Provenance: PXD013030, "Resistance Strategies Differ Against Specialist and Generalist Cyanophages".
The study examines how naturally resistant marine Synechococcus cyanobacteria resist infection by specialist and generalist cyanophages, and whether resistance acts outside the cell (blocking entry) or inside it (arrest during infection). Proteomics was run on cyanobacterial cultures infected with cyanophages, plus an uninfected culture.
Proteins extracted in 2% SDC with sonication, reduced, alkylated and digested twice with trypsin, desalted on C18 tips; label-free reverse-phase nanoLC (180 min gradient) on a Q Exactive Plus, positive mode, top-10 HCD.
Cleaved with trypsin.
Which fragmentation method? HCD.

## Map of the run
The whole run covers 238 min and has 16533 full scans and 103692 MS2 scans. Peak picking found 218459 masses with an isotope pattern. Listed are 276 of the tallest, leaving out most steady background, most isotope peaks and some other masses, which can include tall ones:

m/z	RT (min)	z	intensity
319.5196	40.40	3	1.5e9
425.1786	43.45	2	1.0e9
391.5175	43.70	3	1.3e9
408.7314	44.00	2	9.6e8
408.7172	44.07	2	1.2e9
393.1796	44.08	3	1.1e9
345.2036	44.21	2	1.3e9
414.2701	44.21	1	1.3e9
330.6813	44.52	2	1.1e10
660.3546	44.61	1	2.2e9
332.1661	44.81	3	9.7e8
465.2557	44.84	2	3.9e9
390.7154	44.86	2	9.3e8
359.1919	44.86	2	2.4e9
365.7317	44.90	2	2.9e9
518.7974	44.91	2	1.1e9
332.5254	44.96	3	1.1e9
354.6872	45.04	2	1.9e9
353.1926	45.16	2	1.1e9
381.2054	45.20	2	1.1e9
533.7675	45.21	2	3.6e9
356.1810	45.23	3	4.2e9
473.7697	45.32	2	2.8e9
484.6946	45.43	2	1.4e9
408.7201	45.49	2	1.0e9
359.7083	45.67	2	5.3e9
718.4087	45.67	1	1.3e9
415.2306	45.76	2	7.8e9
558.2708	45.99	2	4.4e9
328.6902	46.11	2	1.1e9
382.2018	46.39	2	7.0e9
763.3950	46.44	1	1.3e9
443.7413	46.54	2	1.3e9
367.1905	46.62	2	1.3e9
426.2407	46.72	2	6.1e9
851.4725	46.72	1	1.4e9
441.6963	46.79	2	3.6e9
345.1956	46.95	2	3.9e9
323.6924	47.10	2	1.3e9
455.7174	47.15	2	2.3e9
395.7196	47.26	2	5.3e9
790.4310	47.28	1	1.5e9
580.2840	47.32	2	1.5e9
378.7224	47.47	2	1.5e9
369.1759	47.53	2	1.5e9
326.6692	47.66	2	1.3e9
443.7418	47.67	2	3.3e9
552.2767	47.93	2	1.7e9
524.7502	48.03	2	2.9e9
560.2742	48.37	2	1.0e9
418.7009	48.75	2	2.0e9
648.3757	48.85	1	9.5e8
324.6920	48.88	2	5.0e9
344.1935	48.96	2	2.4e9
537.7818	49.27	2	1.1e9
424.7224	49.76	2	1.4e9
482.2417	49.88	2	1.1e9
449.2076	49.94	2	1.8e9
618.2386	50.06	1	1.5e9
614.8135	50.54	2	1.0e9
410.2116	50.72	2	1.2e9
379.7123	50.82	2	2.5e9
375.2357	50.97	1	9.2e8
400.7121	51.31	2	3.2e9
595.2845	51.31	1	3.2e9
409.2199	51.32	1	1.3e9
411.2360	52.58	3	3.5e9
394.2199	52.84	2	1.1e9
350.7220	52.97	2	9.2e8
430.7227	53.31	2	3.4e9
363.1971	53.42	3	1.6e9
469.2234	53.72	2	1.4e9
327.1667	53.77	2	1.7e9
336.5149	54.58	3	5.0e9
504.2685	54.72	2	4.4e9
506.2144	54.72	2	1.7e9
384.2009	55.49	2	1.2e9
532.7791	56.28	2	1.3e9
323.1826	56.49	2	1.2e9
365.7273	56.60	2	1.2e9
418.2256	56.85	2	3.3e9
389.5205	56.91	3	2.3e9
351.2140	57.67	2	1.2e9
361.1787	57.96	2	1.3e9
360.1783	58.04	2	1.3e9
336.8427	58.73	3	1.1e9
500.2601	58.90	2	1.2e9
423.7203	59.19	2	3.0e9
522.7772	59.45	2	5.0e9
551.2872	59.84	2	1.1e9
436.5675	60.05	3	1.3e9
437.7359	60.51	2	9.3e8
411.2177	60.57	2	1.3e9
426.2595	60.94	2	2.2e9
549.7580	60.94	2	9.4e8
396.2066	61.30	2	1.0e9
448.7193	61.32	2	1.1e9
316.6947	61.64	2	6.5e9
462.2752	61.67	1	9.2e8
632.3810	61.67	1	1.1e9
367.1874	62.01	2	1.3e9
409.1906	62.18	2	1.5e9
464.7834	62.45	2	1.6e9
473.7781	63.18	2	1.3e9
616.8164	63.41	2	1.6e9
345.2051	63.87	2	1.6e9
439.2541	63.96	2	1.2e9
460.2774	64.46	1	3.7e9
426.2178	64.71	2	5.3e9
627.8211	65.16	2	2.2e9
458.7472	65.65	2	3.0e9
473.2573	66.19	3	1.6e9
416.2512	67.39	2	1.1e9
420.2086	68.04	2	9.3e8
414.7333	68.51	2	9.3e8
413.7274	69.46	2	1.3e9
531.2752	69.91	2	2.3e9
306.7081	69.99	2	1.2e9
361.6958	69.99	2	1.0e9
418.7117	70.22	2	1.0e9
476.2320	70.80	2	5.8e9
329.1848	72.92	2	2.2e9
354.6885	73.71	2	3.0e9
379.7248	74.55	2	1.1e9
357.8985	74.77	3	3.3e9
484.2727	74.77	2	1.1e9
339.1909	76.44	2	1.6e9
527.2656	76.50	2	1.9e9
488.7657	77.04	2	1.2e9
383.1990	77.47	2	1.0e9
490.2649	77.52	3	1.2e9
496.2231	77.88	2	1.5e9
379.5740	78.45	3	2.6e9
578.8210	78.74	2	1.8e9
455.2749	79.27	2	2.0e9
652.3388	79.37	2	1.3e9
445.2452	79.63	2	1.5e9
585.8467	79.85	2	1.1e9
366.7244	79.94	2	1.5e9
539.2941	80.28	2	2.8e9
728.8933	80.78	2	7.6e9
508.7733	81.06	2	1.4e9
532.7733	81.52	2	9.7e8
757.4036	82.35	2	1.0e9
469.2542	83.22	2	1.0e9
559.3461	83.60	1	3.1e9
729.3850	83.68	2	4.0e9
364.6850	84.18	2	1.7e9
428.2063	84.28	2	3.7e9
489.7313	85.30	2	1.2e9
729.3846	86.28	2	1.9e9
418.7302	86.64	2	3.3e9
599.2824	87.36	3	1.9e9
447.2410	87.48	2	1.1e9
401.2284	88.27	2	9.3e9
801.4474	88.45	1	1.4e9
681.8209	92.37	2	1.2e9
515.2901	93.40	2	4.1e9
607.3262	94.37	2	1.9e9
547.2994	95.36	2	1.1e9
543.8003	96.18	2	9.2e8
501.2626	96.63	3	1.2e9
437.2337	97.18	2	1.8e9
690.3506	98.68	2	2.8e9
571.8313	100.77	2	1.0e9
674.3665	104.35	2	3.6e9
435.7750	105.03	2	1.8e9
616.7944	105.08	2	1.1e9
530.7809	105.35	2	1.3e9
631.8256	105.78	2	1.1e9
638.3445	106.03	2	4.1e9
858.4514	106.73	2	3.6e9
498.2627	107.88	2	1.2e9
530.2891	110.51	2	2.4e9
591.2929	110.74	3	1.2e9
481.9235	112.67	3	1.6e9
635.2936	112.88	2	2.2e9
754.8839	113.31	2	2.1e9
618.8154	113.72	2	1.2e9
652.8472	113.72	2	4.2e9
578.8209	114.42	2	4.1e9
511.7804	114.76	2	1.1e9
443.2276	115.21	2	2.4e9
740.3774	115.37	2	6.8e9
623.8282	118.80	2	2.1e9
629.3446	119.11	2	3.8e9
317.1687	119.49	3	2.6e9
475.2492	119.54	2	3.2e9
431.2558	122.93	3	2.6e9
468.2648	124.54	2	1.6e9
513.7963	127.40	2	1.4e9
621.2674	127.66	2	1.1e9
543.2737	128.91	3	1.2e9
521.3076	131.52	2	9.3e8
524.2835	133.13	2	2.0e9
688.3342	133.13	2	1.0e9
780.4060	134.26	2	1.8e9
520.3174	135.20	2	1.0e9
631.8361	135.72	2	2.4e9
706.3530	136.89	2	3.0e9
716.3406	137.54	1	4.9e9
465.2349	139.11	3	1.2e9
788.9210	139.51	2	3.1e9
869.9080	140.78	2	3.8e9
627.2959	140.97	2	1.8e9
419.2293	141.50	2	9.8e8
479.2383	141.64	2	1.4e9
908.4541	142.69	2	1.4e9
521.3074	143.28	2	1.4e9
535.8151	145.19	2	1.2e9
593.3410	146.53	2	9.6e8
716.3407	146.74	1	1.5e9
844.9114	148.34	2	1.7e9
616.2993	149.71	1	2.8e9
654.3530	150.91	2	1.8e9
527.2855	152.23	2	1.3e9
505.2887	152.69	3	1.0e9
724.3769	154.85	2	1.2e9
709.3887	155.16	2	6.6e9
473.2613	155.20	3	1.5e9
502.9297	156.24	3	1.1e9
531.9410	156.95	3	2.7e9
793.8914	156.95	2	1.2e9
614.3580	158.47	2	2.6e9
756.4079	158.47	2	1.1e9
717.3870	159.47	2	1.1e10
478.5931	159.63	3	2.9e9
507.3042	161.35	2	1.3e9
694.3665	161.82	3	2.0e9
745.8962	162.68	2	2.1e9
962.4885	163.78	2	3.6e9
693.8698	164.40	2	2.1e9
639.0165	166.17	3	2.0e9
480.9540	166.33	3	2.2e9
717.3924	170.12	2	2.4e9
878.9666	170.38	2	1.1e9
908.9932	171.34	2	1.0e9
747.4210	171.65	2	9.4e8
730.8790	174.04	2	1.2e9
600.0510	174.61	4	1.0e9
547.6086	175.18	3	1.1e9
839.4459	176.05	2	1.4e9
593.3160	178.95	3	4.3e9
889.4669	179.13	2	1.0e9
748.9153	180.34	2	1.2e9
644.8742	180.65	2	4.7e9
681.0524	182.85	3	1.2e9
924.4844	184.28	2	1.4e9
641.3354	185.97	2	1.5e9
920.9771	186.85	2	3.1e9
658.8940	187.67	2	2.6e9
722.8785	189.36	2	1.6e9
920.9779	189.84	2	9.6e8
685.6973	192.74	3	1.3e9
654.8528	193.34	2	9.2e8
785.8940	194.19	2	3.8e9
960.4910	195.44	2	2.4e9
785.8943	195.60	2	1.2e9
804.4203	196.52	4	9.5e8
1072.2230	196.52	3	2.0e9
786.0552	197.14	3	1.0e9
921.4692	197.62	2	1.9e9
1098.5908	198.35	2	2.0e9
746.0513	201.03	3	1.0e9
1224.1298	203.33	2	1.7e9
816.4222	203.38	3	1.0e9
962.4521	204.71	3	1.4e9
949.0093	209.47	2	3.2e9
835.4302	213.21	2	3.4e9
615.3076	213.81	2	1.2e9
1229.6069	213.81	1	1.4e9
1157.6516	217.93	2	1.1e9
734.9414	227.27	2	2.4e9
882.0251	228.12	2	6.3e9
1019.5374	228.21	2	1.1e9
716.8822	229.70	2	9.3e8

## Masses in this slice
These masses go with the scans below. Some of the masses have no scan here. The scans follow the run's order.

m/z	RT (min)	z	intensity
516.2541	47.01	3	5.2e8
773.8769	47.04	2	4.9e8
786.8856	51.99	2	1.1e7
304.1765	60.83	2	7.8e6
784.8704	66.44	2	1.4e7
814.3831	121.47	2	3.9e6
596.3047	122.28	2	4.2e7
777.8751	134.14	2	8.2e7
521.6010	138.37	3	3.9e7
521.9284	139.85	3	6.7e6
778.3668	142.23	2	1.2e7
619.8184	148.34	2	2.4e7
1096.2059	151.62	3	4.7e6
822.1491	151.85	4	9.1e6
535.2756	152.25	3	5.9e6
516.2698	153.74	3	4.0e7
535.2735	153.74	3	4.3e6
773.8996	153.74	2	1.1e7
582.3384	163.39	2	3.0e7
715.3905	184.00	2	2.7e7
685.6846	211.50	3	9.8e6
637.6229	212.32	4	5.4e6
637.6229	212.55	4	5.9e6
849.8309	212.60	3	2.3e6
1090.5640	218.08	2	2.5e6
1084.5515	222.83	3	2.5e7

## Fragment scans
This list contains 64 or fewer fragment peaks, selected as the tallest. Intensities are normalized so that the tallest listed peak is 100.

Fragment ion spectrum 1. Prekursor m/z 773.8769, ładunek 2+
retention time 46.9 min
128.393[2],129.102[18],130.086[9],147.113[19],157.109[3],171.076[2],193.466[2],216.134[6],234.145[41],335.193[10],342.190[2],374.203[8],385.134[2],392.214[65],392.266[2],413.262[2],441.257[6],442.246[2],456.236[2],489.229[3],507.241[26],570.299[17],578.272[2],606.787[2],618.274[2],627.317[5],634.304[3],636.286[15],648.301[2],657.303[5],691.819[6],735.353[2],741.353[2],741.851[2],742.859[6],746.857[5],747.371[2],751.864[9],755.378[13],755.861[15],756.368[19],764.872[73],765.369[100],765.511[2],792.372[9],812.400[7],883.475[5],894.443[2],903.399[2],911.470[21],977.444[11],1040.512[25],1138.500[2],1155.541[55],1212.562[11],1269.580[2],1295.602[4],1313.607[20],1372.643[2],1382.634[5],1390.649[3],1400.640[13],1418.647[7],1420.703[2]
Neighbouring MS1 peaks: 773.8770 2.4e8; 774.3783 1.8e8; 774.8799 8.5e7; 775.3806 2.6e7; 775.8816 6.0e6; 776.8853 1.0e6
Assignments: 765.369 is precursor-NH3 2+; 764.872 is precursor-H2O 2+; 392.214 is y(4); 1155.541 is b(11); 234.145 is y(2); 507.241 is y(5); 1040.512 is b(10); 911.470 is b(9); 1313.607 is b(13); 147.113 is y(1); 129.102 is y(1)-H2O; 570.299 is b(5); 636.286 is y(6); 1400.640 is b(14); 755.378 is b(7); 1212.562 is b(12); 977.444 is y(10); 335.193 is y(3); 792.372 is y(8); 130.086 is y(1)-NH3; 374.203 is y(4)-H2O; 812.400 is b(8); 216.134 is y(2)-H2O; 691.819 is b(14)-H2O 2+; 441.257 is b(4); 627.317 is b(6); 883.475 is a(9); 1382.634 is b(14)-H2O; 657.303 is b(13) 2+; 1295.602 is b(13)-H2O; 1390.649 is y(14); 489.229 is y(10) 2+; 456.236 is b(9) 2+; 618.274 is y(6)-H2O; 342.190 is b(3); 735.353 is y(7); 578.272 is b(11) 2+; 894.443 is b(9)-NH3; 606.787 is b(12) 2+; 648.301 is b(13)-H2O 2+; 1372.643 is y(14)-H2O; 903.399 is y(9)-NH3; 413.262 is a(4)
Possible identities:
* RGQVEGQGVEDGTSK - 99%

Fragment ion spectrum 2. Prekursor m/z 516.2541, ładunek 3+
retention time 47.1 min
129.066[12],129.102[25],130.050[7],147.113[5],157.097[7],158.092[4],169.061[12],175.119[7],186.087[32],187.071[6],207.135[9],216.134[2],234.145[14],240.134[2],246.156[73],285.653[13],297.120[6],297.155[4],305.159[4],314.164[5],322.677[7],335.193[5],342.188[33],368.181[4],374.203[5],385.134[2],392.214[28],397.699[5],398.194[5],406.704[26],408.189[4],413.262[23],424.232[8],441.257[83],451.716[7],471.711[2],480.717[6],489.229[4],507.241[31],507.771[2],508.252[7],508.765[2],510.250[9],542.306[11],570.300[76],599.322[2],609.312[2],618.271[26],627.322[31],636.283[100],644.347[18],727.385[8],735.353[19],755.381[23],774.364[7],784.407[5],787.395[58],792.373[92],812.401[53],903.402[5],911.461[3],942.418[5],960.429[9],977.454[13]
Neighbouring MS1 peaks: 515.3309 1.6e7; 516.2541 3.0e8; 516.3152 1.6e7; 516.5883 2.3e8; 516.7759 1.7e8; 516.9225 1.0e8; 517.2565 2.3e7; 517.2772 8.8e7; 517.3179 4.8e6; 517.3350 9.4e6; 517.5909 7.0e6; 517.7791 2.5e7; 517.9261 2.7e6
Same neutral mass as scan 1, at another charge and at about the same time. Recurring here: scan 1's y(3), y(4), y(5), y(6), y(7), y(8), y(10) and y(10) 2+.
Assignments: 636.283 is y(6); 792.373 is y(8); 441.257 is b(4); 570.300 is b(5); 812.401 is b(8); 342.188 is b(3); 186.087 is int GQ; 627.322 is b(6); 507.241 is y(5); 392.214 is y(4); 618.271 is y(6)-H2O; 406.704 is b(8) 2+; 129.102 is y(1)-H2O; 413.262 is a(4); 755.381 is b(7); 735.353 is y(7); 234.145 is y(2); 977.454 is y(10); 285.653 is b(5) 2+; 169.061 is int EG-H2O; 542.306 is a(5); 510.250 is precursor-H2O 3+; 960.429 is y(10)-NH3; 727.385 is a(7); 424.232 is b(4)-NH3; 451.716 is y(9)-H2O 2+; 157.097 is int GV; 774.364 is y(8)-H2O; 187.071 is int EG; 480.717 is y(10)-NH3 2+; 784.407 is a(8); 314.164 is b(6) 2+; 335.193 is y(3); 147.113 is y(1); 903.402 is y(9)-NH3; 397.699 is b(8)-H2O 2+; 374.203 is y(4)-H2O; 398.194 is b(8)-NH3 2+; 489.229 is y(10) 2+; 305.159 is b(6)-H2O 2+; 158.092 is int GQ-CO; 368.181 is y(7) 2+; 911.461 is b(9); 599.322 is a(6); 609.312 is b(6)-H2O; 216.134 is y(2)-H2O
Possible identities:
* RGQVEGQGVEDGTSK - 99%

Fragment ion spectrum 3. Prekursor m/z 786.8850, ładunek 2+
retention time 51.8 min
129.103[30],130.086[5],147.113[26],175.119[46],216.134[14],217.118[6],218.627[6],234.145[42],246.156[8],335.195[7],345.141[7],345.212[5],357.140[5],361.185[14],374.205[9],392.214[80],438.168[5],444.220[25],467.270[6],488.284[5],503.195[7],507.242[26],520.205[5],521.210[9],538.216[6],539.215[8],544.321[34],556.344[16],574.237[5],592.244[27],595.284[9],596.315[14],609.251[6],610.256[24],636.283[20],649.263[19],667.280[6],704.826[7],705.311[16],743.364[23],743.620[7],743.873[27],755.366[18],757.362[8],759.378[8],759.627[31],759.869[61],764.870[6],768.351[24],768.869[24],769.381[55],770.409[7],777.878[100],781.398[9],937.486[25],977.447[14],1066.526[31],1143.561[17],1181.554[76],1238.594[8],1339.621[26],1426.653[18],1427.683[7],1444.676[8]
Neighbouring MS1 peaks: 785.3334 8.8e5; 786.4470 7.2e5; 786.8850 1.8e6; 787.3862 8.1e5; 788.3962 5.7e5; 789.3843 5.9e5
Assignments: 777.878 is precursor-H2O 2+; 392.214 is y(4); 1181.554 is b(11); 234.145 is y(2); 1066.526 is b(10); 129.103 is y(1)-H2O; 147.113 is y(1); 507.242 is y(5); 1339.621 is b(13); 937.486 is b(9); 636.283 is y(6); 1426.653 is b(14); 705.311 is b(14)-NH3 2+; 596.315 is b(5); 216.134 is y(2)-H2O; 977.447 is y(10); 374.205 is y(4)-H2O; 781.398 is b(7); 704.826 is b(14)-H2O 2+; 335.195 is y(3); 467.270 is b(4); 217.118 is y(2)-NH3; 130.086 is y(1)-NH3
Possible identities:
* (+26.02)-RGQVEGQGVEDGTSK - 45%
* something unlisted - 55%

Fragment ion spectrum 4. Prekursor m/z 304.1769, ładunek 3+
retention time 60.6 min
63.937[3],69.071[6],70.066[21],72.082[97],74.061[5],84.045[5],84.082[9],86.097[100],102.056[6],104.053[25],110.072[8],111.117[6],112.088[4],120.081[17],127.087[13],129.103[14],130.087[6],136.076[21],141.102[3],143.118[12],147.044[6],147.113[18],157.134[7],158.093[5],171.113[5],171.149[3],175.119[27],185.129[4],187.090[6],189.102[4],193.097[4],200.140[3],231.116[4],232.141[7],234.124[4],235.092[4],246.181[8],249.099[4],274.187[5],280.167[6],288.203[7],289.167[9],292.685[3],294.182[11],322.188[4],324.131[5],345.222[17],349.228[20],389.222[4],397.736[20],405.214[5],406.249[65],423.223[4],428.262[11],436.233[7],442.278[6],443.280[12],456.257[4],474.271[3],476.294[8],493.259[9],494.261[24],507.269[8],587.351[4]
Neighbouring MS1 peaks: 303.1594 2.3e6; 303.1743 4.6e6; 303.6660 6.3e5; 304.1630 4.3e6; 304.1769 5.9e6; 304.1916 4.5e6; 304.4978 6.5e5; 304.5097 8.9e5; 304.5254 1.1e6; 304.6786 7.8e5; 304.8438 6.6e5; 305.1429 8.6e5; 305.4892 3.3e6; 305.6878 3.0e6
Assignments: -
Possible identities: not identified

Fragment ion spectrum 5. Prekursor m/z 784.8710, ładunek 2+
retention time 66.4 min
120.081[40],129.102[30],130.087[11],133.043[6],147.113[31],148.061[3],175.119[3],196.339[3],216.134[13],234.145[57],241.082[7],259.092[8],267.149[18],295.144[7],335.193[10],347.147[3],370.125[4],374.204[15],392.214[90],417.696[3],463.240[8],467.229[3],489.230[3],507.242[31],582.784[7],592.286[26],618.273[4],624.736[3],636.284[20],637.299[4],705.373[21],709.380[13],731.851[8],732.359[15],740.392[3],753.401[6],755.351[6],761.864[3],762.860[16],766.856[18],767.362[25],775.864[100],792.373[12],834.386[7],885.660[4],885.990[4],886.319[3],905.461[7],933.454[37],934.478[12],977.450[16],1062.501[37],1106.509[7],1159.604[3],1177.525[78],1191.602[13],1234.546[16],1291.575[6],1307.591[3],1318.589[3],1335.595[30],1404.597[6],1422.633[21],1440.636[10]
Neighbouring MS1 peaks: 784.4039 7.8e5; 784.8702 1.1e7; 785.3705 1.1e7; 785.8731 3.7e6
Assignments: -
Possible identities: unknown

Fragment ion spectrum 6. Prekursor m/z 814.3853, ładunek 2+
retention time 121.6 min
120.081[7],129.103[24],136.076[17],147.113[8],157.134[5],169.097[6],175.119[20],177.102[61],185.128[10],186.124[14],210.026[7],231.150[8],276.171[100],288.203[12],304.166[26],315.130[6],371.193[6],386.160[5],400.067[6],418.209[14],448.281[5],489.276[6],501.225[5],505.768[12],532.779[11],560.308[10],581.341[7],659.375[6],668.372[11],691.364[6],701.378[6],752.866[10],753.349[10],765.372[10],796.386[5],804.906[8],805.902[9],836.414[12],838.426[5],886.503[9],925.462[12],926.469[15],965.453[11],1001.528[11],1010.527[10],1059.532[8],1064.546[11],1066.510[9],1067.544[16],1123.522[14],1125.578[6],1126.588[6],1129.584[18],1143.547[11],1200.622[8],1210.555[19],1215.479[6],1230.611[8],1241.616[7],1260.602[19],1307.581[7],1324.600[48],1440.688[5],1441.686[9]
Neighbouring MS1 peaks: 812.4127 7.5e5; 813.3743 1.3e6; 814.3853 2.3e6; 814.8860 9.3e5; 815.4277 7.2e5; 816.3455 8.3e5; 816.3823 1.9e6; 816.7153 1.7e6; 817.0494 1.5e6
Assignments: 276.171 is a(2); 177.102 is a(1); 1324.600 is y(12); 304.166 is b(2); 175.119 is y(1); 1260.602 is y(12)-CH4SO; 1210.555 is y(11); 1123.522 is y(10); 418.209 is b(3); 288.203 is y(2); 836.414 is y(7); 965.453 is y(8); 765.372 is y(6); 1066.510 is y(9); 1059.532 is y(10)-CH4SO; 1307.581 is y(12)-NH3; 120.081 is F immonium; 701.378 is y(6)-CH4SO
Possible identities:
* (+57.02)-FVNSGTEAC(+57.02)M(+15.99)AVLR - 70%
* something unlisted - 30%

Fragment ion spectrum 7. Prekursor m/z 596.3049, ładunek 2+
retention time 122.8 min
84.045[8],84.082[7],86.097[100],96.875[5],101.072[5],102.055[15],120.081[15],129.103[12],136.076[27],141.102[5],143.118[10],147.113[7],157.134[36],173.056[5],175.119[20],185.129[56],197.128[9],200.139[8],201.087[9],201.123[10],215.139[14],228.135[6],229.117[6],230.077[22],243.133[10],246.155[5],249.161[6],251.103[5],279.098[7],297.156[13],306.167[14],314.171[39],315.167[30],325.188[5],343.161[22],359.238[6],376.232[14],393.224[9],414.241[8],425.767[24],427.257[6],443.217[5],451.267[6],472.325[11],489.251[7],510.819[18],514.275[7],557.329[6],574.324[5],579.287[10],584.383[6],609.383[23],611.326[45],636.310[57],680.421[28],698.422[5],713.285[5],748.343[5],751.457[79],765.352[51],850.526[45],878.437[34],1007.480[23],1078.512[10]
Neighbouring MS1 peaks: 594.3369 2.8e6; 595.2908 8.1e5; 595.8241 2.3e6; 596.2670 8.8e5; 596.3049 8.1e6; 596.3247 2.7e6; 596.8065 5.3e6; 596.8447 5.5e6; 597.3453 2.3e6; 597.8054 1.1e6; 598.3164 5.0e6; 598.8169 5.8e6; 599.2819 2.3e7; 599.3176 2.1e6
Assignments: 86.097 is L/I immonium; 636.310 is y(6); 185.129 is b(2); 765.352 is y(7); 314.171 is b(3); 157.134 is a(2); 878.437 is y(8); 1007.480 is y(9); 175.119 is y(1); 120.081 is F immonium; 102.055 is E immonium; 215.139 is int EL-CO; 243.133 is int EL; 579.287 is y(5); 1078.512 is y(10); 393.224 is y(3); 201.087 is int AE; 84.045 is E-H2O immonium; 427.257 is b(4); 443.217 is int AELE
Possible identities:
* LAELEGGEAFR - 99%

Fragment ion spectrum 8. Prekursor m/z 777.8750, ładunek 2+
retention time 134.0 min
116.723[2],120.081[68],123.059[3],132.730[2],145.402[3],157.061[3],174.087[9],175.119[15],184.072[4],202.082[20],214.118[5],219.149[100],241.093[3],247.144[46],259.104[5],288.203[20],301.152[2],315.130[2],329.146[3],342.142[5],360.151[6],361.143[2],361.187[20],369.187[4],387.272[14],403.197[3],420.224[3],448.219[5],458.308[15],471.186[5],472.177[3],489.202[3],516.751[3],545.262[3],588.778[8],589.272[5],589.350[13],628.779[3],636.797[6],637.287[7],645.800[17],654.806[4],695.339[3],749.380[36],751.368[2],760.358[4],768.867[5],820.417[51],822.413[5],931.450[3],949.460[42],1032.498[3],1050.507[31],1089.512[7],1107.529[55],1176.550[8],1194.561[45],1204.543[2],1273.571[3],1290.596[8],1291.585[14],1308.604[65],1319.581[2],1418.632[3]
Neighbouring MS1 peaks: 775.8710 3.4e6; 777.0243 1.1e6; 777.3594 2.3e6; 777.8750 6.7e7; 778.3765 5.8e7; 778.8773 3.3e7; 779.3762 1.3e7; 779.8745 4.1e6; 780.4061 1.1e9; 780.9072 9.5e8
Assignments: 219.149 is a(2); 120.081 is F immonium; 1308.604 is y(12); 1107.529 is y(10); 820.417 is y(7); 247.144 is b(2); 1194.561 is y(11); 949.460 is y(8); 749.380 is y(6); 1050.507 is y(9); 361.187 is b(3); 202.082 is int NS; 288.203 is y(2); 645.800 is y(12)-H2O 2+; 175.119 is y(1); 458.308 is y(4); 387.272 is y(3); 1291.585 is y(12)-NH3; 589.350 is y(5); 174.087 is int NS-CO; 1290.596 is y(12)-H2O; 1176.550 is y(11)-H2O; 588.778 is y(11)-H2O 2+; 1089.512 is y(10)-H2O; 360.151 is int NSGT; 448.219 is b(4); 768.867 is precursor-H2O 2+; 259.104 is int NSG; 214.118 is int VN; 654.806 is y(12) 2+; 184.072 is int NS-H2O; 931.450 is y(8)-H2O; 545.262 is y(10)-H2O 2+; 241.093 is int NSG-H2O; 1032.498 is y(9)-H2O; 695.339 is y(13)-H2O 2+; 420.224 is a(4); 516.751 is y(9)-H2O 2+; 301.152 is int VNS
Possible identities:
* FVNSGTEAC(+57.02)MAVLR - 99%

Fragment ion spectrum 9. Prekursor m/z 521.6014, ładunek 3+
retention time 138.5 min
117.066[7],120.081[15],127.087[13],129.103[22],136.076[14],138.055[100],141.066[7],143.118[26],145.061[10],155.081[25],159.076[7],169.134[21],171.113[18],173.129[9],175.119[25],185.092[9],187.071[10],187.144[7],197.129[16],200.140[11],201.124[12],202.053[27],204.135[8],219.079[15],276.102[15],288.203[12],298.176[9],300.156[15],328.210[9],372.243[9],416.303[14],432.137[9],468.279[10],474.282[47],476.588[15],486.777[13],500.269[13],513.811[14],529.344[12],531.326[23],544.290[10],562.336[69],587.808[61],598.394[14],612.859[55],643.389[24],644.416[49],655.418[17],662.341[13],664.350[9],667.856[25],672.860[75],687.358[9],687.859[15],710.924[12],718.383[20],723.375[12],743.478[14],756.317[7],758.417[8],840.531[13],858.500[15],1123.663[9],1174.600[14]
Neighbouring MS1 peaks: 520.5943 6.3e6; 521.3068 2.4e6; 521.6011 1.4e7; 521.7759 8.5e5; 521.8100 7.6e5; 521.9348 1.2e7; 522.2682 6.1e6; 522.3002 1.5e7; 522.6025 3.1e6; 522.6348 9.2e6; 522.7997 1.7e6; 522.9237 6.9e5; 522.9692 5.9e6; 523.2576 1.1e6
Assignments: 672.860 is y(12) 2+; 587.808 is y(10) 2+; 644.416 is y(5); 175.119 is y(1); 155.081 is b(2)-CH4SO; 531.326 is y(4); 276.102 is b(3); 858.500 is y(7); 219.079 is b(2); 1174.600 is y(10); 743.478 is y(6); 416.303 is y(3); 500.269 is precursor-CH4SO 3+; 486.777 is y(8) 2+; 288.203 is y(2); 200.140 is y(3)-NH3 2+; 544.290 is y(9) 2+; 664.350 is y(12)-NH3 2+; 372.243 is y(6) 2+; 432.137 is int SDND; 756.317 is b(8)-CH4SO
Possible identities:
* AM(+15.99)GLSDNDVLDKLR - 99%

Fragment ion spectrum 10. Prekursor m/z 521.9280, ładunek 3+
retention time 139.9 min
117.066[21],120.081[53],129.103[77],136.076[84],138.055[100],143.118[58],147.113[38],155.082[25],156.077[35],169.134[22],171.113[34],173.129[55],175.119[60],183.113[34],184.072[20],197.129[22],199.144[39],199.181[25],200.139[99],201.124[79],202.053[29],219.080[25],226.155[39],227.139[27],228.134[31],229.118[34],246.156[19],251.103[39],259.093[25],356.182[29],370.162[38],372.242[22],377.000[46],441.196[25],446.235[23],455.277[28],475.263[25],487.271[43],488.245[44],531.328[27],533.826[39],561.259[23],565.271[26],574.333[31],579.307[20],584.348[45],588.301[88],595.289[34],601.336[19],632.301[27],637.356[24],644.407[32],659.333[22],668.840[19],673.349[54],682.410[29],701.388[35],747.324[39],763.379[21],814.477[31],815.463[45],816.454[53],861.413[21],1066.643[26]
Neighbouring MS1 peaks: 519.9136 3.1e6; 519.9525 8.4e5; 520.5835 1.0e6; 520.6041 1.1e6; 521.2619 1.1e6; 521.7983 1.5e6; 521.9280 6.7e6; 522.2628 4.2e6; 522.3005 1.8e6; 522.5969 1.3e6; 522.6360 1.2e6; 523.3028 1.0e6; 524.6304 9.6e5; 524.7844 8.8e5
Relative to scan 9, this peptide measures about 0.98 Da heavier. Recurring here: that scan's b(2), y(1), y(4), y(5) and y(6) 2+. Moved by the same mass, divided by the ion's charge: scan 9's y(8) 2+ to 487.271, y(10) 2+ to 588.301, y(12) 2+ to 673.349.
Assignments: 200.139 is y(3)-NH3 2+; 588.301 is y(10) 2+; 175.119 is y(1); 673.349 is y(12) 2+; 487.271 is y(8) 2+; 644.407 is y(5); 531.328 is y(4); 219.080 is b(2); 155.082 is b(2)-CH4SO; 372.242 is y(6) 2+
Possible identities:
* AM(+15.99)GLSDN(+0.98)DVLDKLR - 95%

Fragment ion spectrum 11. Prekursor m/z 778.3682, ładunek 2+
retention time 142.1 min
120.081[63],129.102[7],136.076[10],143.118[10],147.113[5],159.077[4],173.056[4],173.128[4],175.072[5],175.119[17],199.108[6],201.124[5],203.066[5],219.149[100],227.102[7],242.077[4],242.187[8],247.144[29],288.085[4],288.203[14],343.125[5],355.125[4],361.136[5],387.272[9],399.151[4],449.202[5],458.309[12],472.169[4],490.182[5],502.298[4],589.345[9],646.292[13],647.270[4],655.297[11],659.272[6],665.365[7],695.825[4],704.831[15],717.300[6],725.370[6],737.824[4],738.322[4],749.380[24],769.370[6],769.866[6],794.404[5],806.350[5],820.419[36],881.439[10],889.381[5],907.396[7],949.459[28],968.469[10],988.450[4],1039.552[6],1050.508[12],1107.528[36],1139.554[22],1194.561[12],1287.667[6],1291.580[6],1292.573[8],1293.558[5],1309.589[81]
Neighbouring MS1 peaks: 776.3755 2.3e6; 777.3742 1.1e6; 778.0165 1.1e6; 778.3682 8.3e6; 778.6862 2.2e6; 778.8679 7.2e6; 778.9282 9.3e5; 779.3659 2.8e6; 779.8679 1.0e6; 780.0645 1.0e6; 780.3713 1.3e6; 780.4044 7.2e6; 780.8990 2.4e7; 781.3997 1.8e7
Compared with scan 8, the neutral mass is about 0.99 Da heavier. Recurring here: that scan's y(4), y(5), y(6), y(7), y(8), y(9), y(10) and y(11). Moved by the same mass, divided by the ion's charge: that scan's b(4) to 449.202, y(12) to 1309.589, y(12) 2+ to 655.297.
Assignments: 219.149 is a(2); 1309.589 is y(12); 120.081 is F immonium; 1107.528 is y(10); 820.419 is y(7); 247.144 is b(2); 949.459 is y(8); 749.380 is y(6); 175.119 is y(1); 704.831 is y(13) 2+; 288.203 is y(2); 646.292 is y(12)-H2O 2+; 1050.508 is y(9); 1194.561 is y(11); 458.309 is y(4); 655.297 is y(12) 2+; 387.272 is y(3); 589.345 is y(5); 1292.573 is y(12)-H2O isotope; 1291.580 is y(12)-H2O; 175.072 is int N(+0.98)S-CO; 203.066 is int N(+0.98)S; 449.202 is b(4); 361.136 is int N(+0.98)SGT; 695.825 is y(13)-H2O 2+; 159.077 is int GT
Possible identities:
* FVN(+0.98)SGTEAC(+57.02)MAVLR - 99%

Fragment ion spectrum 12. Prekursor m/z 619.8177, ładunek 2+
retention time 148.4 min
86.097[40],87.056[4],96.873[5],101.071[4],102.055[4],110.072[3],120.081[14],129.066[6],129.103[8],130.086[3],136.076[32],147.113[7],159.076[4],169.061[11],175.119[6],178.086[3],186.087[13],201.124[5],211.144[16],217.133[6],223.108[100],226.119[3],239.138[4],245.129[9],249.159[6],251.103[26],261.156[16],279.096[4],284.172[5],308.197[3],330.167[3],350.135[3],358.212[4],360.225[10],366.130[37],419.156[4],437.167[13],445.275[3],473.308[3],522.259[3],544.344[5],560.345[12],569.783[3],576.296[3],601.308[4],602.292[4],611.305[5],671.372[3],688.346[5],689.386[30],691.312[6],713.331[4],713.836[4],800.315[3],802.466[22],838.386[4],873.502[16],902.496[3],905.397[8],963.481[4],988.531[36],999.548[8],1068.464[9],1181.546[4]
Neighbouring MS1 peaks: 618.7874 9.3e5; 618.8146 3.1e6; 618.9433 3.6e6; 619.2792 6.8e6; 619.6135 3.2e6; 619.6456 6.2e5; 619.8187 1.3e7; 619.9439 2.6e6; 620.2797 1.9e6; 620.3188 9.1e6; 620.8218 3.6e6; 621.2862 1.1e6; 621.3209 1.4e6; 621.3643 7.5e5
Assignments: 223.108 is a(2); 86.097 is L/I immonium; 366.130 is b(3); 988.531 is y(9); 136.076 is Y immonium; 689.386 is y(6); 251.103 is b(2); 802.466 is y(7); 873.502 is y(8); 261.156 is y(2); 437.167 is b(4); 560.345 is y(5); 360.225 is y(3); 129.103 is y(1)-H2O; 147.113 is y(1); 201.124 is int SL; 611.305 is precursor-NH3 2+; 279.096 is int YD; 102.055 is E immonium; 419.156 is b(4)-H2O; 87.056 is N immonium; 350.135 is int YDA; 671.372 is y(6)-H2O; 330.167 is int IES; 473.308 is y(4); 576.296 is y(10) 2+; 130.086 is y(1)-NH3
Possible identities:
* SYDAIESLVNK - 99%

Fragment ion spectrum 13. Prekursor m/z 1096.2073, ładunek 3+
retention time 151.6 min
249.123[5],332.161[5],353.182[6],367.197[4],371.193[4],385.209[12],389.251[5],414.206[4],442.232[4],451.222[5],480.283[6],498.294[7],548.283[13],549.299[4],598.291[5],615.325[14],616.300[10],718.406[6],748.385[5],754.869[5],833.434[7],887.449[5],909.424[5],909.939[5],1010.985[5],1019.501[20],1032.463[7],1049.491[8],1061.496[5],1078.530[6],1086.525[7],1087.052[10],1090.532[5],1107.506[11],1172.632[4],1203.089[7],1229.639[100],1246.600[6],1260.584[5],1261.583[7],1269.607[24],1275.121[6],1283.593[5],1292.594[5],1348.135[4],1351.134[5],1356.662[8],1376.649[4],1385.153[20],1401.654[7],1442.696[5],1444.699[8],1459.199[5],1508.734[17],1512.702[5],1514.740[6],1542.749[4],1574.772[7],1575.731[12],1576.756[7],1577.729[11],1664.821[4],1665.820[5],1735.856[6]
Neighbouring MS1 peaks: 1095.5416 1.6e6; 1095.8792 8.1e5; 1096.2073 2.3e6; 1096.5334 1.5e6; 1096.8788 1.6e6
Assignments: 1269.607 is y(22) 2+; 1107.506 is y(19) 2+; 1401.654 is y(24) 2+; 1514.740 is y(26) 2+; 1246.600 is y(10); 353.182 is b(3)-H2O; 1260.584 is y(22)-H2O 2+; 1351.134 is y(23) 2+; 748.385 is b(6); 909.424 is y(15) 2+; 371.193 is b(3); 1542.749 is y(13)-H2O
Possible identities:
* EQLLTYPNLPSPDC(+57.02)PEGKDETDNVELRR at M+1 - 90%

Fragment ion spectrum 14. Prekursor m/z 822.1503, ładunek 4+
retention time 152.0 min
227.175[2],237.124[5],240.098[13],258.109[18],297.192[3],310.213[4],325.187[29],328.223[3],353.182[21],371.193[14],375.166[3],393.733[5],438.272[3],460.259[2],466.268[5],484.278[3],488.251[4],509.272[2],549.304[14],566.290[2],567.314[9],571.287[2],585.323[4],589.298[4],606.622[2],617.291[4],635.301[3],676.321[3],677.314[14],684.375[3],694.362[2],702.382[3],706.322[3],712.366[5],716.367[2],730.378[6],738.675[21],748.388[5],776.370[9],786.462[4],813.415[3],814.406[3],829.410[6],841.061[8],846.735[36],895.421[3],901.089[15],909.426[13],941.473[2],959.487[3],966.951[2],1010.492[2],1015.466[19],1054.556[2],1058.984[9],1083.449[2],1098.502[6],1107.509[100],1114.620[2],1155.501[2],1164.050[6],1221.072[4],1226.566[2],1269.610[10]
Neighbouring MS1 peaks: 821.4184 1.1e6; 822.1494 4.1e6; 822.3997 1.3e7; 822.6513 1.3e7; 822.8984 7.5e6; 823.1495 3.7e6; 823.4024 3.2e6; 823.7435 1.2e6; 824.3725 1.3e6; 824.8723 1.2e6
Assignments: 1107.509 is y(19) 2+; 846.735 is y(22) 3+; 325.187 is int PNL; 353.182 is b(3)-H2O; 738.675 is y(19) 3+; 1015.466 is y(17) 2+; 258.109 is b(2); 901.089 is y(23) 3+; 677.314 is y(17) 3+; 371.193 is b(3); 909.426 is y(15) 2+; 240.098 is b(2)-H2O; 1269.610 is y(22) 2+; 1058.984 is y(18) 2+; 567.314 is b(5)-H2O; 776.370 is y(20) 3+; 829.410 is y(14) 2+; 730.378 is b(6)-H2O; 1164.050 is y(20) 2+; 1098.502 is y(19)-H2O 2+; 748.388 is b(6); 393.733 is y(6) 2+; 466.268 is b(4)-H2O; 488.251 is int YPNL; 310.213 is int LLT-H2O; 786.462 is y(6); 1221.072 is y(21) 2+; 585.323 is b(5); 706.322 is y(18) 3+; 375.166 is int YPN; 959.487 is b(8); 328.223 is int LLT; 484.278 is b(4); 566.290 is y(9) 2+; 606.622 is y(15) 3+; 716.367 is y(12) 2+; 227.175 is int LL; 1054.556 is b(9)-H2O; 509.272 is int PNLPS; 941.473 is b(8)-H2O
Possible identities:
* EQLLTYPNLPSPDC(+57.02)PEGKDETDNVELRR - 99%

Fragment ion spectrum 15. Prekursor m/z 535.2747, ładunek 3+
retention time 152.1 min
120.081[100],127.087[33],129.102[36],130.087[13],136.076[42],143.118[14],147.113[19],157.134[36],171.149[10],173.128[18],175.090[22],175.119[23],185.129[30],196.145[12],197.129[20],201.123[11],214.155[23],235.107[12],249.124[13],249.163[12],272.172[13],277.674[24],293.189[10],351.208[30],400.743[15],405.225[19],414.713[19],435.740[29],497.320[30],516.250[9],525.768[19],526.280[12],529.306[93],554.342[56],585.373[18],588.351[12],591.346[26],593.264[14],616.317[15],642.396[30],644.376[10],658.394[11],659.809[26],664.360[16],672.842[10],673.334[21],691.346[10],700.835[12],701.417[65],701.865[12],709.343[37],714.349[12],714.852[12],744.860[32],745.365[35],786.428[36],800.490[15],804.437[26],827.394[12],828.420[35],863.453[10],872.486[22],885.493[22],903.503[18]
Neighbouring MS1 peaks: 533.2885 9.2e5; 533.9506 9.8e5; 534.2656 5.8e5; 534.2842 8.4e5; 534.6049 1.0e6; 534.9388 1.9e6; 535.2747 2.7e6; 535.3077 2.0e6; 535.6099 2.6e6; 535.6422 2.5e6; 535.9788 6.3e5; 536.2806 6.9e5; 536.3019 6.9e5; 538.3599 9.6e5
Assignments: 701.417 is y(5); 175.119 is y(1); 175.090 is a(2); 616.317 is y(10) 2+; 800.490 is y(6); 588.351 is y(4)
Possible identities:
* AMGLSDNDVLDK(+57.02)LR - 30%
* AMGLSDNDVLD(+57.02)KLR - 5%
* something unlisted - 65%

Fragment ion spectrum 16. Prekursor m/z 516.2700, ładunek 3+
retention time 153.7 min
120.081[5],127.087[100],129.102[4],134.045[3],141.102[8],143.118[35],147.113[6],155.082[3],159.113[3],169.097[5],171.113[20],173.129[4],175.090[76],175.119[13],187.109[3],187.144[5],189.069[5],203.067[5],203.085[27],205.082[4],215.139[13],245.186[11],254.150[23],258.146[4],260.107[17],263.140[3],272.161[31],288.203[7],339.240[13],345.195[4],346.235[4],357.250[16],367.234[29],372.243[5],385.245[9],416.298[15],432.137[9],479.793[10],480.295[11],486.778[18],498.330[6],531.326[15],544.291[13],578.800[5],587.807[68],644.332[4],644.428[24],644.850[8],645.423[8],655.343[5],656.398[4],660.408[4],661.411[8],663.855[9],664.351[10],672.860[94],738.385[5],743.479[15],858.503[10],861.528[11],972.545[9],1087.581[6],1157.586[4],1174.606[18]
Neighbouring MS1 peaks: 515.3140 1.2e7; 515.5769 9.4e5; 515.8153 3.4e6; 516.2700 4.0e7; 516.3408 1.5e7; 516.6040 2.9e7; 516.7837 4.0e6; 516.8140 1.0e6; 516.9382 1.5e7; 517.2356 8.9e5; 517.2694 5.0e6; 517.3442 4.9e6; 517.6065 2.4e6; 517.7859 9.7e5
Compared with scan 9, this peptide measures about 15.99 Da lighter. Shared peaks include that scan's y(6), y(6) 2+, y(7), y(8) 2+, y(9) 2+, y(10), y(10) 2+ and y(12) 2+. Moved by the same mass: scan 9's b(2) to 203.085, b(3) to 260.107.
Assignments: 672.860 is y(12) 2+; 175.090 is a(2); 587.807 is y(10) 2+; 143.118 is int GL-CO; 203.085 is b(2); 171.113 is int GL; 486.778 is y(8) 2+; 1174.606 is y(10); 260.107 is b(3); 416.298 is y(3); 743.479 is y(6); 531.326 is y(4); 175.119 is y(1); 544.291 is y(9) 2+; 664.351 is y(12)-NH3 2+; 858.503 is y(7); 663.855 is y(12)-H2O 2+; 432.137 is int SDND; 972.545 is y(8); 288.203 is y(2); 1087.581 is y(9); 578.800 is y(10)-H2O 2+; 372.243 is y(6) 2+; 203.067 is int SD; 738.385 is y(13) 2+; 189.069 is int MG; 258.146 is int GLS; 1157.586 is y(10)-NH3
Possible identities:
* AMGLSDNDVLDKLR - 99%

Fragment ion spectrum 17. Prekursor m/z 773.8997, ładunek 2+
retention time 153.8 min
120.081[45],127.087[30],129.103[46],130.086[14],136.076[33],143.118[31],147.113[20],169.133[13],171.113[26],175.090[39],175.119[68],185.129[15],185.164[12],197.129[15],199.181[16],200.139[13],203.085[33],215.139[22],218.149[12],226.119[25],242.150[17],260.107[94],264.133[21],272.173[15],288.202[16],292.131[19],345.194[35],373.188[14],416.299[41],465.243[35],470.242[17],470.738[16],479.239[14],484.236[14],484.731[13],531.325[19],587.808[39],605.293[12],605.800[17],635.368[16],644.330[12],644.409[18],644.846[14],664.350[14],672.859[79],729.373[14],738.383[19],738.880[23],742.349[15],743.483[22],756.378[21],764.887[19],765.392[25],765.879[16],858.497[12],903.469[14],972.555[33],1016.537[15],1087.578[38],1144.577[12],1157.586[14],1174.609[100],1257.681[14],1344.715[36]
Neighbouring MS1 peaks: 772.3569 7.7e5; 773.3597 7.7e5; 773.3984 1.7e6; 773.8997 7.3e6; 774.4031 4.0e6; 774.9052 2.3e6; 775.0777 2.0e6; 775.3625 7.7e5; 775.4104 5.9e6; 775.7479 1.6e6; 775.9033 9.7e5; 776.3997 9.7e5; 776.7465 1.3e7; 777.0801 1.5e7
The same neutral mass as scan 16, in a different charge state and at about the same time. Recurring here: scan 16's y(6), y(7), y(8), y(9), y(10), y(10) 2+, y(12) 2+ and y(13) 2+.
Assignments: 1174.609 is y(10); 260.107 is b(3); 672.859 is y(12) 2+; 175.119 is y(1); 416.299 is y(3); 175.090 is a(2); 587.808 is y(10) 2+; 1087.578 is y(9); 1344.715 is y(12); 345.194 is a(4); 203.085 is b(2); 972.555 is y(8); 143.118 is int GL-CO; 171.113 is int GL; 765.392 is precursor-NH3 2+; 738.880 is y(13) 2+ isotope; 743.483 is y(6); 531.325 is y(4); 764.887 is precursor-H2O 2+; 738.383 is y(13) 2+; 644.409 is y(5); 288.202 is y(2); 729.373 is y(13)-H2O 2+; 373.188 is b(4); 664.350 is y(12)-NH3 2+; 1157.586 is y(10)-NH3; 858.497 is y(7)
Possible identities:
* AMGLSDNDVLDKLR - 99%

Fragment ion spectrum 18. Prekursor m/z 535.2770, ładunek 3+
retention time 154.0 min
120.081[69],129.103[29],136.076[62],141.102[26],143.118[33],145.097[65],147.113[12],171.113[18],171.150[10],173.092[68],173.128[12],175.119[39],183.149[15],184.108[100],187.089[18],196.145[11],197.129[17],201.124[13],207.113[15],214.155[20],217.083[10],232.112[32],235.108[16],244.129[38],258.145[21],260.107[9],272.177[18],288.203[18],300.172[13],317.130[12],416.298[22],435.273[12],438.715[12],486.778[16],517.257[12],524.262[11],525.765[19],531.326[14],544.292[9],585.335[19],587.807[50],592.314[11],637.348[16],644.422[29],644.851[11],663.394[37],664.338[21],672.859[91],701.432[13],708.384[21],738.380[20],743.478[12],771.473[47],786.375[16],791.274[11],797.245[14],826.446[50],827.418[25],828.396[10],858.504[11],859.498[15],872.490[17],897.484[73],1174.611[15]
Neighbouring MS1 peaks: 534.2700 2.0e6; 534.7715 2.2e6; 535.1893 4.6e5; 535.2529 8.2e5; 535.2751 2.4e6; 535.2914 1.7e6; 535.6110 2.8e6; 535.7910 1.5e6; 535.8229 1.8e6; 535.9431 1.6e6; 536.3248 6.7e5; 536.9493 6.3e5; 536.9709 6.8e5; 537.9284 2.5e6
Against scan 16, the neutral mass is about 57.02 Da heavier. The peaks in common include scan 16's y(6), y(7), y(8) 2+, y(9) 2+, y(10), y(10) 2+, y(12) 2+ and y(13) 2+. Shifted by that mass: scan 16's b(2) to 260.107, b(3) to 317.130.
Assignments: 672.859 is y(12) 2+; 587.807 is y(10) 2+; 175.119 is y(1); 232.112 is a(2); 416.298 is y(3); 258.145 is int GLS; 738.380 is y(13) 2+; 288.203 is y(2); 486.778 is y(8) 2+; 1174.611 is y(10); 531.326 is y(4); 743.478 is y(6); 317.130 is b(3); 858.504 is y(7); 544.292 is y(9) 2+; 260.107 is b(2)
Possible identities:
* (+57.02)-AMGLSDNDVLDKLR - 85%
* something unlisted - 15%

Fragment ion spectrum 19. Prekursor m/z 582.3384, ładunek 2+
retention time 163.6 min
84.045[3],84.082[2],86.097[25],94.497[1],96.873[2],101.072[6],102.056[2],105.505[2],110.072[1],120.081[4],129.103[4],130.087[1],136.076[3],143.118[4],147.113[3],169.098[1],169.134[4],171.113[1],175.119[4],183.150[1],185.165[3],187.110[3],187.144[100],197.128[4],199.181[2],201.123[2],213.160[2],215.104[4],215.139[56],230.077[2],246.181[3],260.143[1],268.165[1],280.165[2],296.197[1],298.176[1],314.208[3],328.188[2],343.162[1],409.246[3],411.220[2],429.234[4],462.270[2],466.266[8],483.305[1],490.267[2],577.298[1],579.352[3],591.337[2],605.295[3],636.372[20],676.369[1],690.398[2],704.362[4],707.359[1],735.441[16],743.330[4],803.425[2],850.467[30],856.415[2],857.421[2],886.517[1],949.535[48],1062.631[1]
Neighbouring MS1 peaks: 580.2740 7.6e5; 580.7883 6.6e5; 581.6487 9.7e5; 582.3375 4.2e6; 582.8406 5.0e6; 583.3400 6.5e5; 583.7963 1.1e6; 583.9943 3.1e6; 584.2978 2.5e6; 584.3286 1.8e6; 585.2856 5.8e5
Assignments: 187.144 is a(2); 215.139 is b(2); 949.535 is y(9); 850.467 is y(8); 86.097 is L/I immonium; 636.372 is y(6); 735.441 is y(7); 466.266 is y(4); 429.234 is b(4); 143.118 is int GL-CO; 129.103 is y(1)-H2O; 215.104 is int VD; 197.128 is b(2)-H2O; 246.181 is y(2); 147.113 is y(1); 314.208 is b(3); 185.165 is int LV-CO; 136.076 is Y immonium; 187.110 is int VD-CO; 579.352 is y(5); 409.246 is y(3); 411.220 is b(4)-H2O; 84.082 is K-NH3 immonium; 213.160 is int LV; 328.188 is int LVD; 171.113 is int GL; 130.087 is y(1)-NH3; 296.197 is b(3)-H2O
Possible identities:
* TLVDVGLGYVK - 99%

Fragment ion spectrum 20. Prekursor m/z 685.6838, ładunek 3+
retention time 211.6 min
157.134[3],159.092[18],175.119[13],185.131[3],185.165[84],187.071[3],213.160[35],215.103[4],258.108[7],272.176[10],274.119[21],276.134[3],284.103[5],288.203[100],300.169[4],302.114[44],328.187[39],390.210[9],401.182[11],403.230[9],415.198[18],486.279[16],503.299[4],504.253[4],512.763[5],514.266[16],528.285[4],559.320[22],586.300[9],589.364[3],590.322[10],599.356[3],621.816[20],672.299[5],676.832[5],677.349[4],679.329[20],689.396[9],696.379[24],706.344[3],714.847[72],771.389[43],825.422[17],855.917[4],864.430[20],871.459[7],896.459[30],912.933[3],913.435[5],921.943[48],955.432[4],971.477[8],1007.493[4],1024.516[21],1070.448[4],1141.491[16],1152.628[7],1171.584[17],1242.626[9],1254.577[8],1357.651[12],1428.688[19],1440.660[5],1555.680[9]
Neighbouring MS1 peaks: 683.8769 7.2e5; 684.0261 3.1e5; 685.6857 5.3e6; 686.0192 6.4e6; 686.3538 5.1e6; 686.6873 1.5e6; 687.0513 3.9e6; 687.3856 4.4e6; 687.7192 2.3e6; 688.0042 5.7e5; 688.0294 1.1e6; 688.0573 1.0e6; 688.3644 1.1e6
Assignments: 288.203 is y(2); 185.165 is a(2); 714.847 is y(13) 2+; 921.943 is y(16) 2+; 302.114 is int DW; 771.389 is y(14) 2+; 328.187 is b(3); 213.160 is b(2); 896.459 is y(8); 696.379 is y(6); 559.320 is y(5); 1024.516 is y(9); 274.119 is int DW-CO; 621.816 is y(11) 2+; 864.430 is y(15) 2+; 679.329 is y(12) 2+; 1428.688 is y(13); 415.198 is int DWI; 159.092 is W immonium; 825.422 is y(7); 1171.584 is y(10); 514.266 is b(4); 175.119 is y(1); 1357.651 is y(12); 401.182 is int VDW; 272.176 is int WI-CO; 586.300 is y(10) 2+; 403.230 is y(3); 1242.626 is y(11); 971.477 is y(17) 2+; 258.108 is int ADA; 913.435 is y(16)-NH3 2+; 512.763 is y(9) 2+; 1007.493 is y(9)-NH3; 504.253 is y(9)-NH3 2+; 300.169 is int WI; 855.917 is y(15)-NH3 2+; 215.103 is int VD; 276.134 is int FQ; 912.933 is y(16)-H2O 2+; 187.071 is int AD
Possible identities:
* IVDWIADAFQAEHGVDLR - 99%

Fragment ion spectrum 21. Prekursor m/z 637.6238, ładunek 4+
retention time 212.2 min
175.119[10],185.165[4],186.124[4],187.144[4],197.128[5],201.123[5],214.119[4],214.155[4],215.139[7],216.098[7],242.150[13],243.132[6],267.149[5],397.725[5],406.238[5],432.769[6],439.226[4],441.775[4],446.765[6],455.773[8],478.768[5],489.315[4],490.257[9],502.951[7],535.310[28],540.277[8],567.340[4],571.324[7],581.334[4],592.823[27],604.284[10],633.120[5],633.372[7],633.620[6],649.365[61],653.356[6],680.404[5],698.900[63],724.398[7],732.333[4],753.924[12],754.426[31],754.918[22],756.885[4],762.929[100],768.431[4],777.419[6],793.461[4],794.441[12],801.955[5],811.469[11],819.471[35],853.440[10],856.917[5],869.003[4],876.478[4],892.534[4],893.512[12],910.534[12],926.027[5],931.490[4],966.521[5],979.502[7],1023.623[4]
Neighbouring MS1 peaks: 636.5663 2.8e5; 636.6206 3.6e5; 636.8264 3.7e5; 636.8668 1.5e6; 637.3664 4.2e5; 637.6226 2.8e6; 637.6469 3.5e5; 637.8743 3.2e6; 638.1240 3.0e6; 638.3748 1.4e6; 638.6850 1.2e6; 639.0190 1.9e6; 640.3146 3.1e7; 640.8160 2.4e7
Assignments: 762.929 is y(13) 2+; 698.900 is y(12) 2+; 649.365 is y(11) 2+; 819.471 is y(14) 2+; 535.310 is y(9) 2+; 592.823 is y(10) 2+; 242.150 is b(2); 893.512 is b(8)-NH3; 910.534 is b(8); 794.441 is b(7)-NH3; 753.924 is y(13)-H2O 2+; 811.469 is b(7); 175.119 is y(1); 455.773 is b(8) 2+; 633.372 is precursor-H2O 4+ isotope; 571.324 is y(5); 215.139 is int LT; 446.765 is b(8)-H2O 2+; 633.620 is precursor-H2O 4+ 2nd isotope; 478.768 is y(8) 2+; 633.120 is precursor-H2O 4+; 680.404 is b(6)-NH3; 397.725 is b(7)-NH3 2+; 197.128 is int LT-H2O; 406.238 is b(7) 2+; 926.027 is y(16) 2+; 1023.623 is b(9); 187.144 is int LT-CO; 892.534 is b(8)-H2O; 567.340 is b(10)-H2O 2+; 869.003 is y(15) 2+; 214.119 is int VN; 214.155 is a(2); 186.124 is int VN-CO; 581.334 is b(5)-NH3; 793.461 is b(7)-H2O
Possible identities:
* QLDKLVNVLQVLDLTQRPAVER - 99%

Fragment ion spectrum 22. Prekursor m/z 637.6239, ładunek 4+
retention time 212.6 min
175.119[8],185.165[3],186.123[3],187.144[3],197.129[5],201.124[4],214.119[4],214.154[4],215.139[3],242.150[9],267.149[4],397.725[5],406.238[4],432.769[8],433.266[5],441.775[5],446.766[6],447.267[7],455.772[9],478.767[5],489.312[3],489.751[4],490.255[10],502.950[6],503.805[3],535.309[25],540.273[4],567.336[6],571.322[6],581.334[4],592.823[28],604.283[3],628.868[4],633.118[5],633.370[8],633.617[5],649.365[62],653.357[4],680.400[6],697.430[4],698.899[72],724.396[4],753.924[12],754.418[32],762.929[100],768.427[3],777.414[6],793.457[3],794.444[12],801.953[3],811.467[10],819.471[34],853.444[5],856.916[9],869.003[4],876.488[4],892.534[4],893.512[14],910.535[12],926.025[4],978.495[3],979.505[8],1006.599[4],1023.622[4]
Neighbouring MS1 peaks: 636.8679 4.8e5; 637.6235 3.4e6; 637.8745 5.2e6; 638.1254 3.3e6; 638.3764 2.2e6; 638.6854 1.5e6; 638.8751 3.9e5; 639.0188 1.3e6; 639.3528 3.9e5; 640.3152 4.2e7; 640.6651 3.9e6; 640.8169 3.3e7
Same precursor as scan 21 and at about the same time. Shared peaks include that scan's y(9) 2+, y(10) 2+, y(11) 2+, y(12) 2+, y(13) 2+, y(14) 2+, y(15) 2+ and y(16) 2+.
Assignments: 762.929 is y(13) 2+; 698.899 is y(12) 2+; 649.365 is y(11) 2+; 819.471 is y(14) 2+; 754.418 is y(13)-NH3 2+; 592.823 is y(10) 2+; 535.309 is y(9) 2+; 893.512 is b(8)-NH3; 910.535 is b(8); 794.444 is b(7)-NH3; 753.924 is y(13)-H2O 2+; 811.467 is b(7); 455.772 is b(8) 2+; 242.150 is b(2); 633.370 is precursor-NH3 4+; 175.119 is y(1); 447.267 is b(8)-H2O 2+ isotope; 571.322 is y(5); 446.766 is b(8)-H2O 2+; 567.336 is b(10)-H2O 2+; 680.400 is b(6)-NH3; 397.725 is b(7)-NH3 2+; 478.767 is y(8) 2+; 633.617 is precursor-NH3 4+ isotope; 633.118 is precursor-H2O 4+; 197.129 is int LT-H2O; 869.003 is y(15) 2+; 214.119 is int VN; 926.025 is y(16) 2+; 214.154 is a(2); 1006.599 is b(9)-NH3; 406.238 is b(7) 2+; 1023.622 is b(9); 892.534 is b(8)-H2O; 697.430 is b(6); 581.334 is b(5)-NH3; 186.123 is int VN-CO; 793.457 is b(7)-H2O; 503.805 is b(9)-NH3 2+; 187.144 is int LT-CO; 215.139 is int LT
Possible identities:
* QLDKLVNVLQVLDLTQRPAVER - 99%

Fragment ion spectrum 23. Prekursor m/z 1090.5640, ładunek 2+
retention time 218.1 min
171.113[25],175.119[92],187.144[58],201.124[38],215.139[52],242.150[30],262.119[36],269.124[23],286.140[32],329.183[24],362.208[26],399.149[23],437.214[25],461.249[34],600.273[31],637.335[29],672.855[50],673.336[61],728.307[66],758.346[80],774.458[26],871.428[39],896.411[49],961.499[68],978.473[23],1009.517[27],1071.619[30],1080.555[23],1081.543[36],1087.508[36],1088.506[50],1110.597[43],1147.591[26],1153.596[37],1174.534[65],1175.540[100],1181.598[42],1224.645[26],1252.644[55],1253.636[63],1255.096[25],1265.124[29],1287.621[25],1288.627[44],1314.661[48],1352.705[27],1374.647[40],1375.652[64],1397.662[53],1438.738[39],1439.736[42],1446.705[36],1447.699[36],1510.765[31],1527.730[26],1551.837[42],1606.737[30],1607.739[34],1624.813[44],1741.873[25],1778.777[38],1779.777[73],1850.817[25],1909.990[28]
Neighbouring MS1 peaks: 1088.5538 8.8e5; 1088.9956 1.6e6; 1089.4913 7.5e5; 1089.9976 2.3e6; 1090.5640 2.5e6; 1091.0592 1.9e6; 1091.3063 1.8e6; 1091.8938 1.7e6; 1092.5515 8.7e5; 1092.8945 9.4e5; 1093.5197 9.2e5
Assignments: 175.119 is y(1); 961.499 is y(18) 2+; 1252.644 is y(11); 1624.813 is y(15); 1439.736 is y(13) isotope; 1181.598 is y(10); 1438.738 is y(13); 1153.596 is b(13)-NH3; 1081.543 is precursor-NH3 2+; 637.335 is y(5); 1009.517 is y(8); 1080.555 is y(9)
Possible identities:
* GVTPSLN(+0.98)ASVATALC(+57.02)VYEVAR at M+1 - 90%

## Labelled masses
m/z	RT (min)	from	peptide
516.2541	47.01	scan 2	RGQVEGQGVEDGTSK
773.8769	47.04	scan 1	RGQVEGQGVEDGTSK
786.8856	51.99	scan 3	(+26.02)-RGQVEGQGVEDGTSK (only a guess)
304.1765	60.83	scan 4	unassigned
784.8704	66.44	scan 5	unassigned
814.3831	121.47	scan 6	(+57.02)-FVNSGTEAC(+57.02)M(+15.99)AVLR (uncertain)
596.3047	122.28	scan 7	LAELEGGEAFR
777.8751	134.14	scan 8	FVNSGTEAC(+57.02)MAVLR
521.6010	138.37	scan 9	AM(+15.99)GLSDNDVLDKLR
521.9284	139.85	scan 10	AM(+15.99)GLSDN(+0.98)DVLDKLR
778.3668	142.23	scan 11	FVN(+0.98)SGTEAC(+57.02)MAVLR
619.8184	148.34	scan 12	SYDAIESLVNK
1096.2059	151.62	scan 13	EQLLTYPNLPSPDC(+57.02)PEGKDETDNVELRR at M+1
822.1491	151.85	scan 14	EQLLTYPNLPSPDC(+57.02)PEGKDETDNVELRR
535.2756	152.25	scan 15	AMGLSDNDVLDK(+57.02)LR (only a guess)
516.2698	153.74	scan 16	AMGLSDNDVLDKLR
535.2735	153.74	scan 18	(+57.02)-AMGLSDNDVLDKLR
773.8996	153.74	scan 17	AMGLSDNDVLDKLR
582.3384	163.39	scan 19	TLVDVGLGYVK
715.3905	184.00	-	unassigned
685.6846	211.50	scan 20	IVDWIADAFQAEHGVDLR
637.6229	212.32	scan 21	QLDKLVNVLQVLDLTQRPAVER
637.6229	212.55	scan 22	QLDKLVNVLQVLDLTQRPAVER
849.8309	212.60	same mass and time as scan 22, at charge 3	QLDKLVNVLQVLDLTQRPAVER
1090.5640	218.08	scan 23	GVTPSLN(+0.98)ASVATALC(+57.02)VYEVAR at M+1
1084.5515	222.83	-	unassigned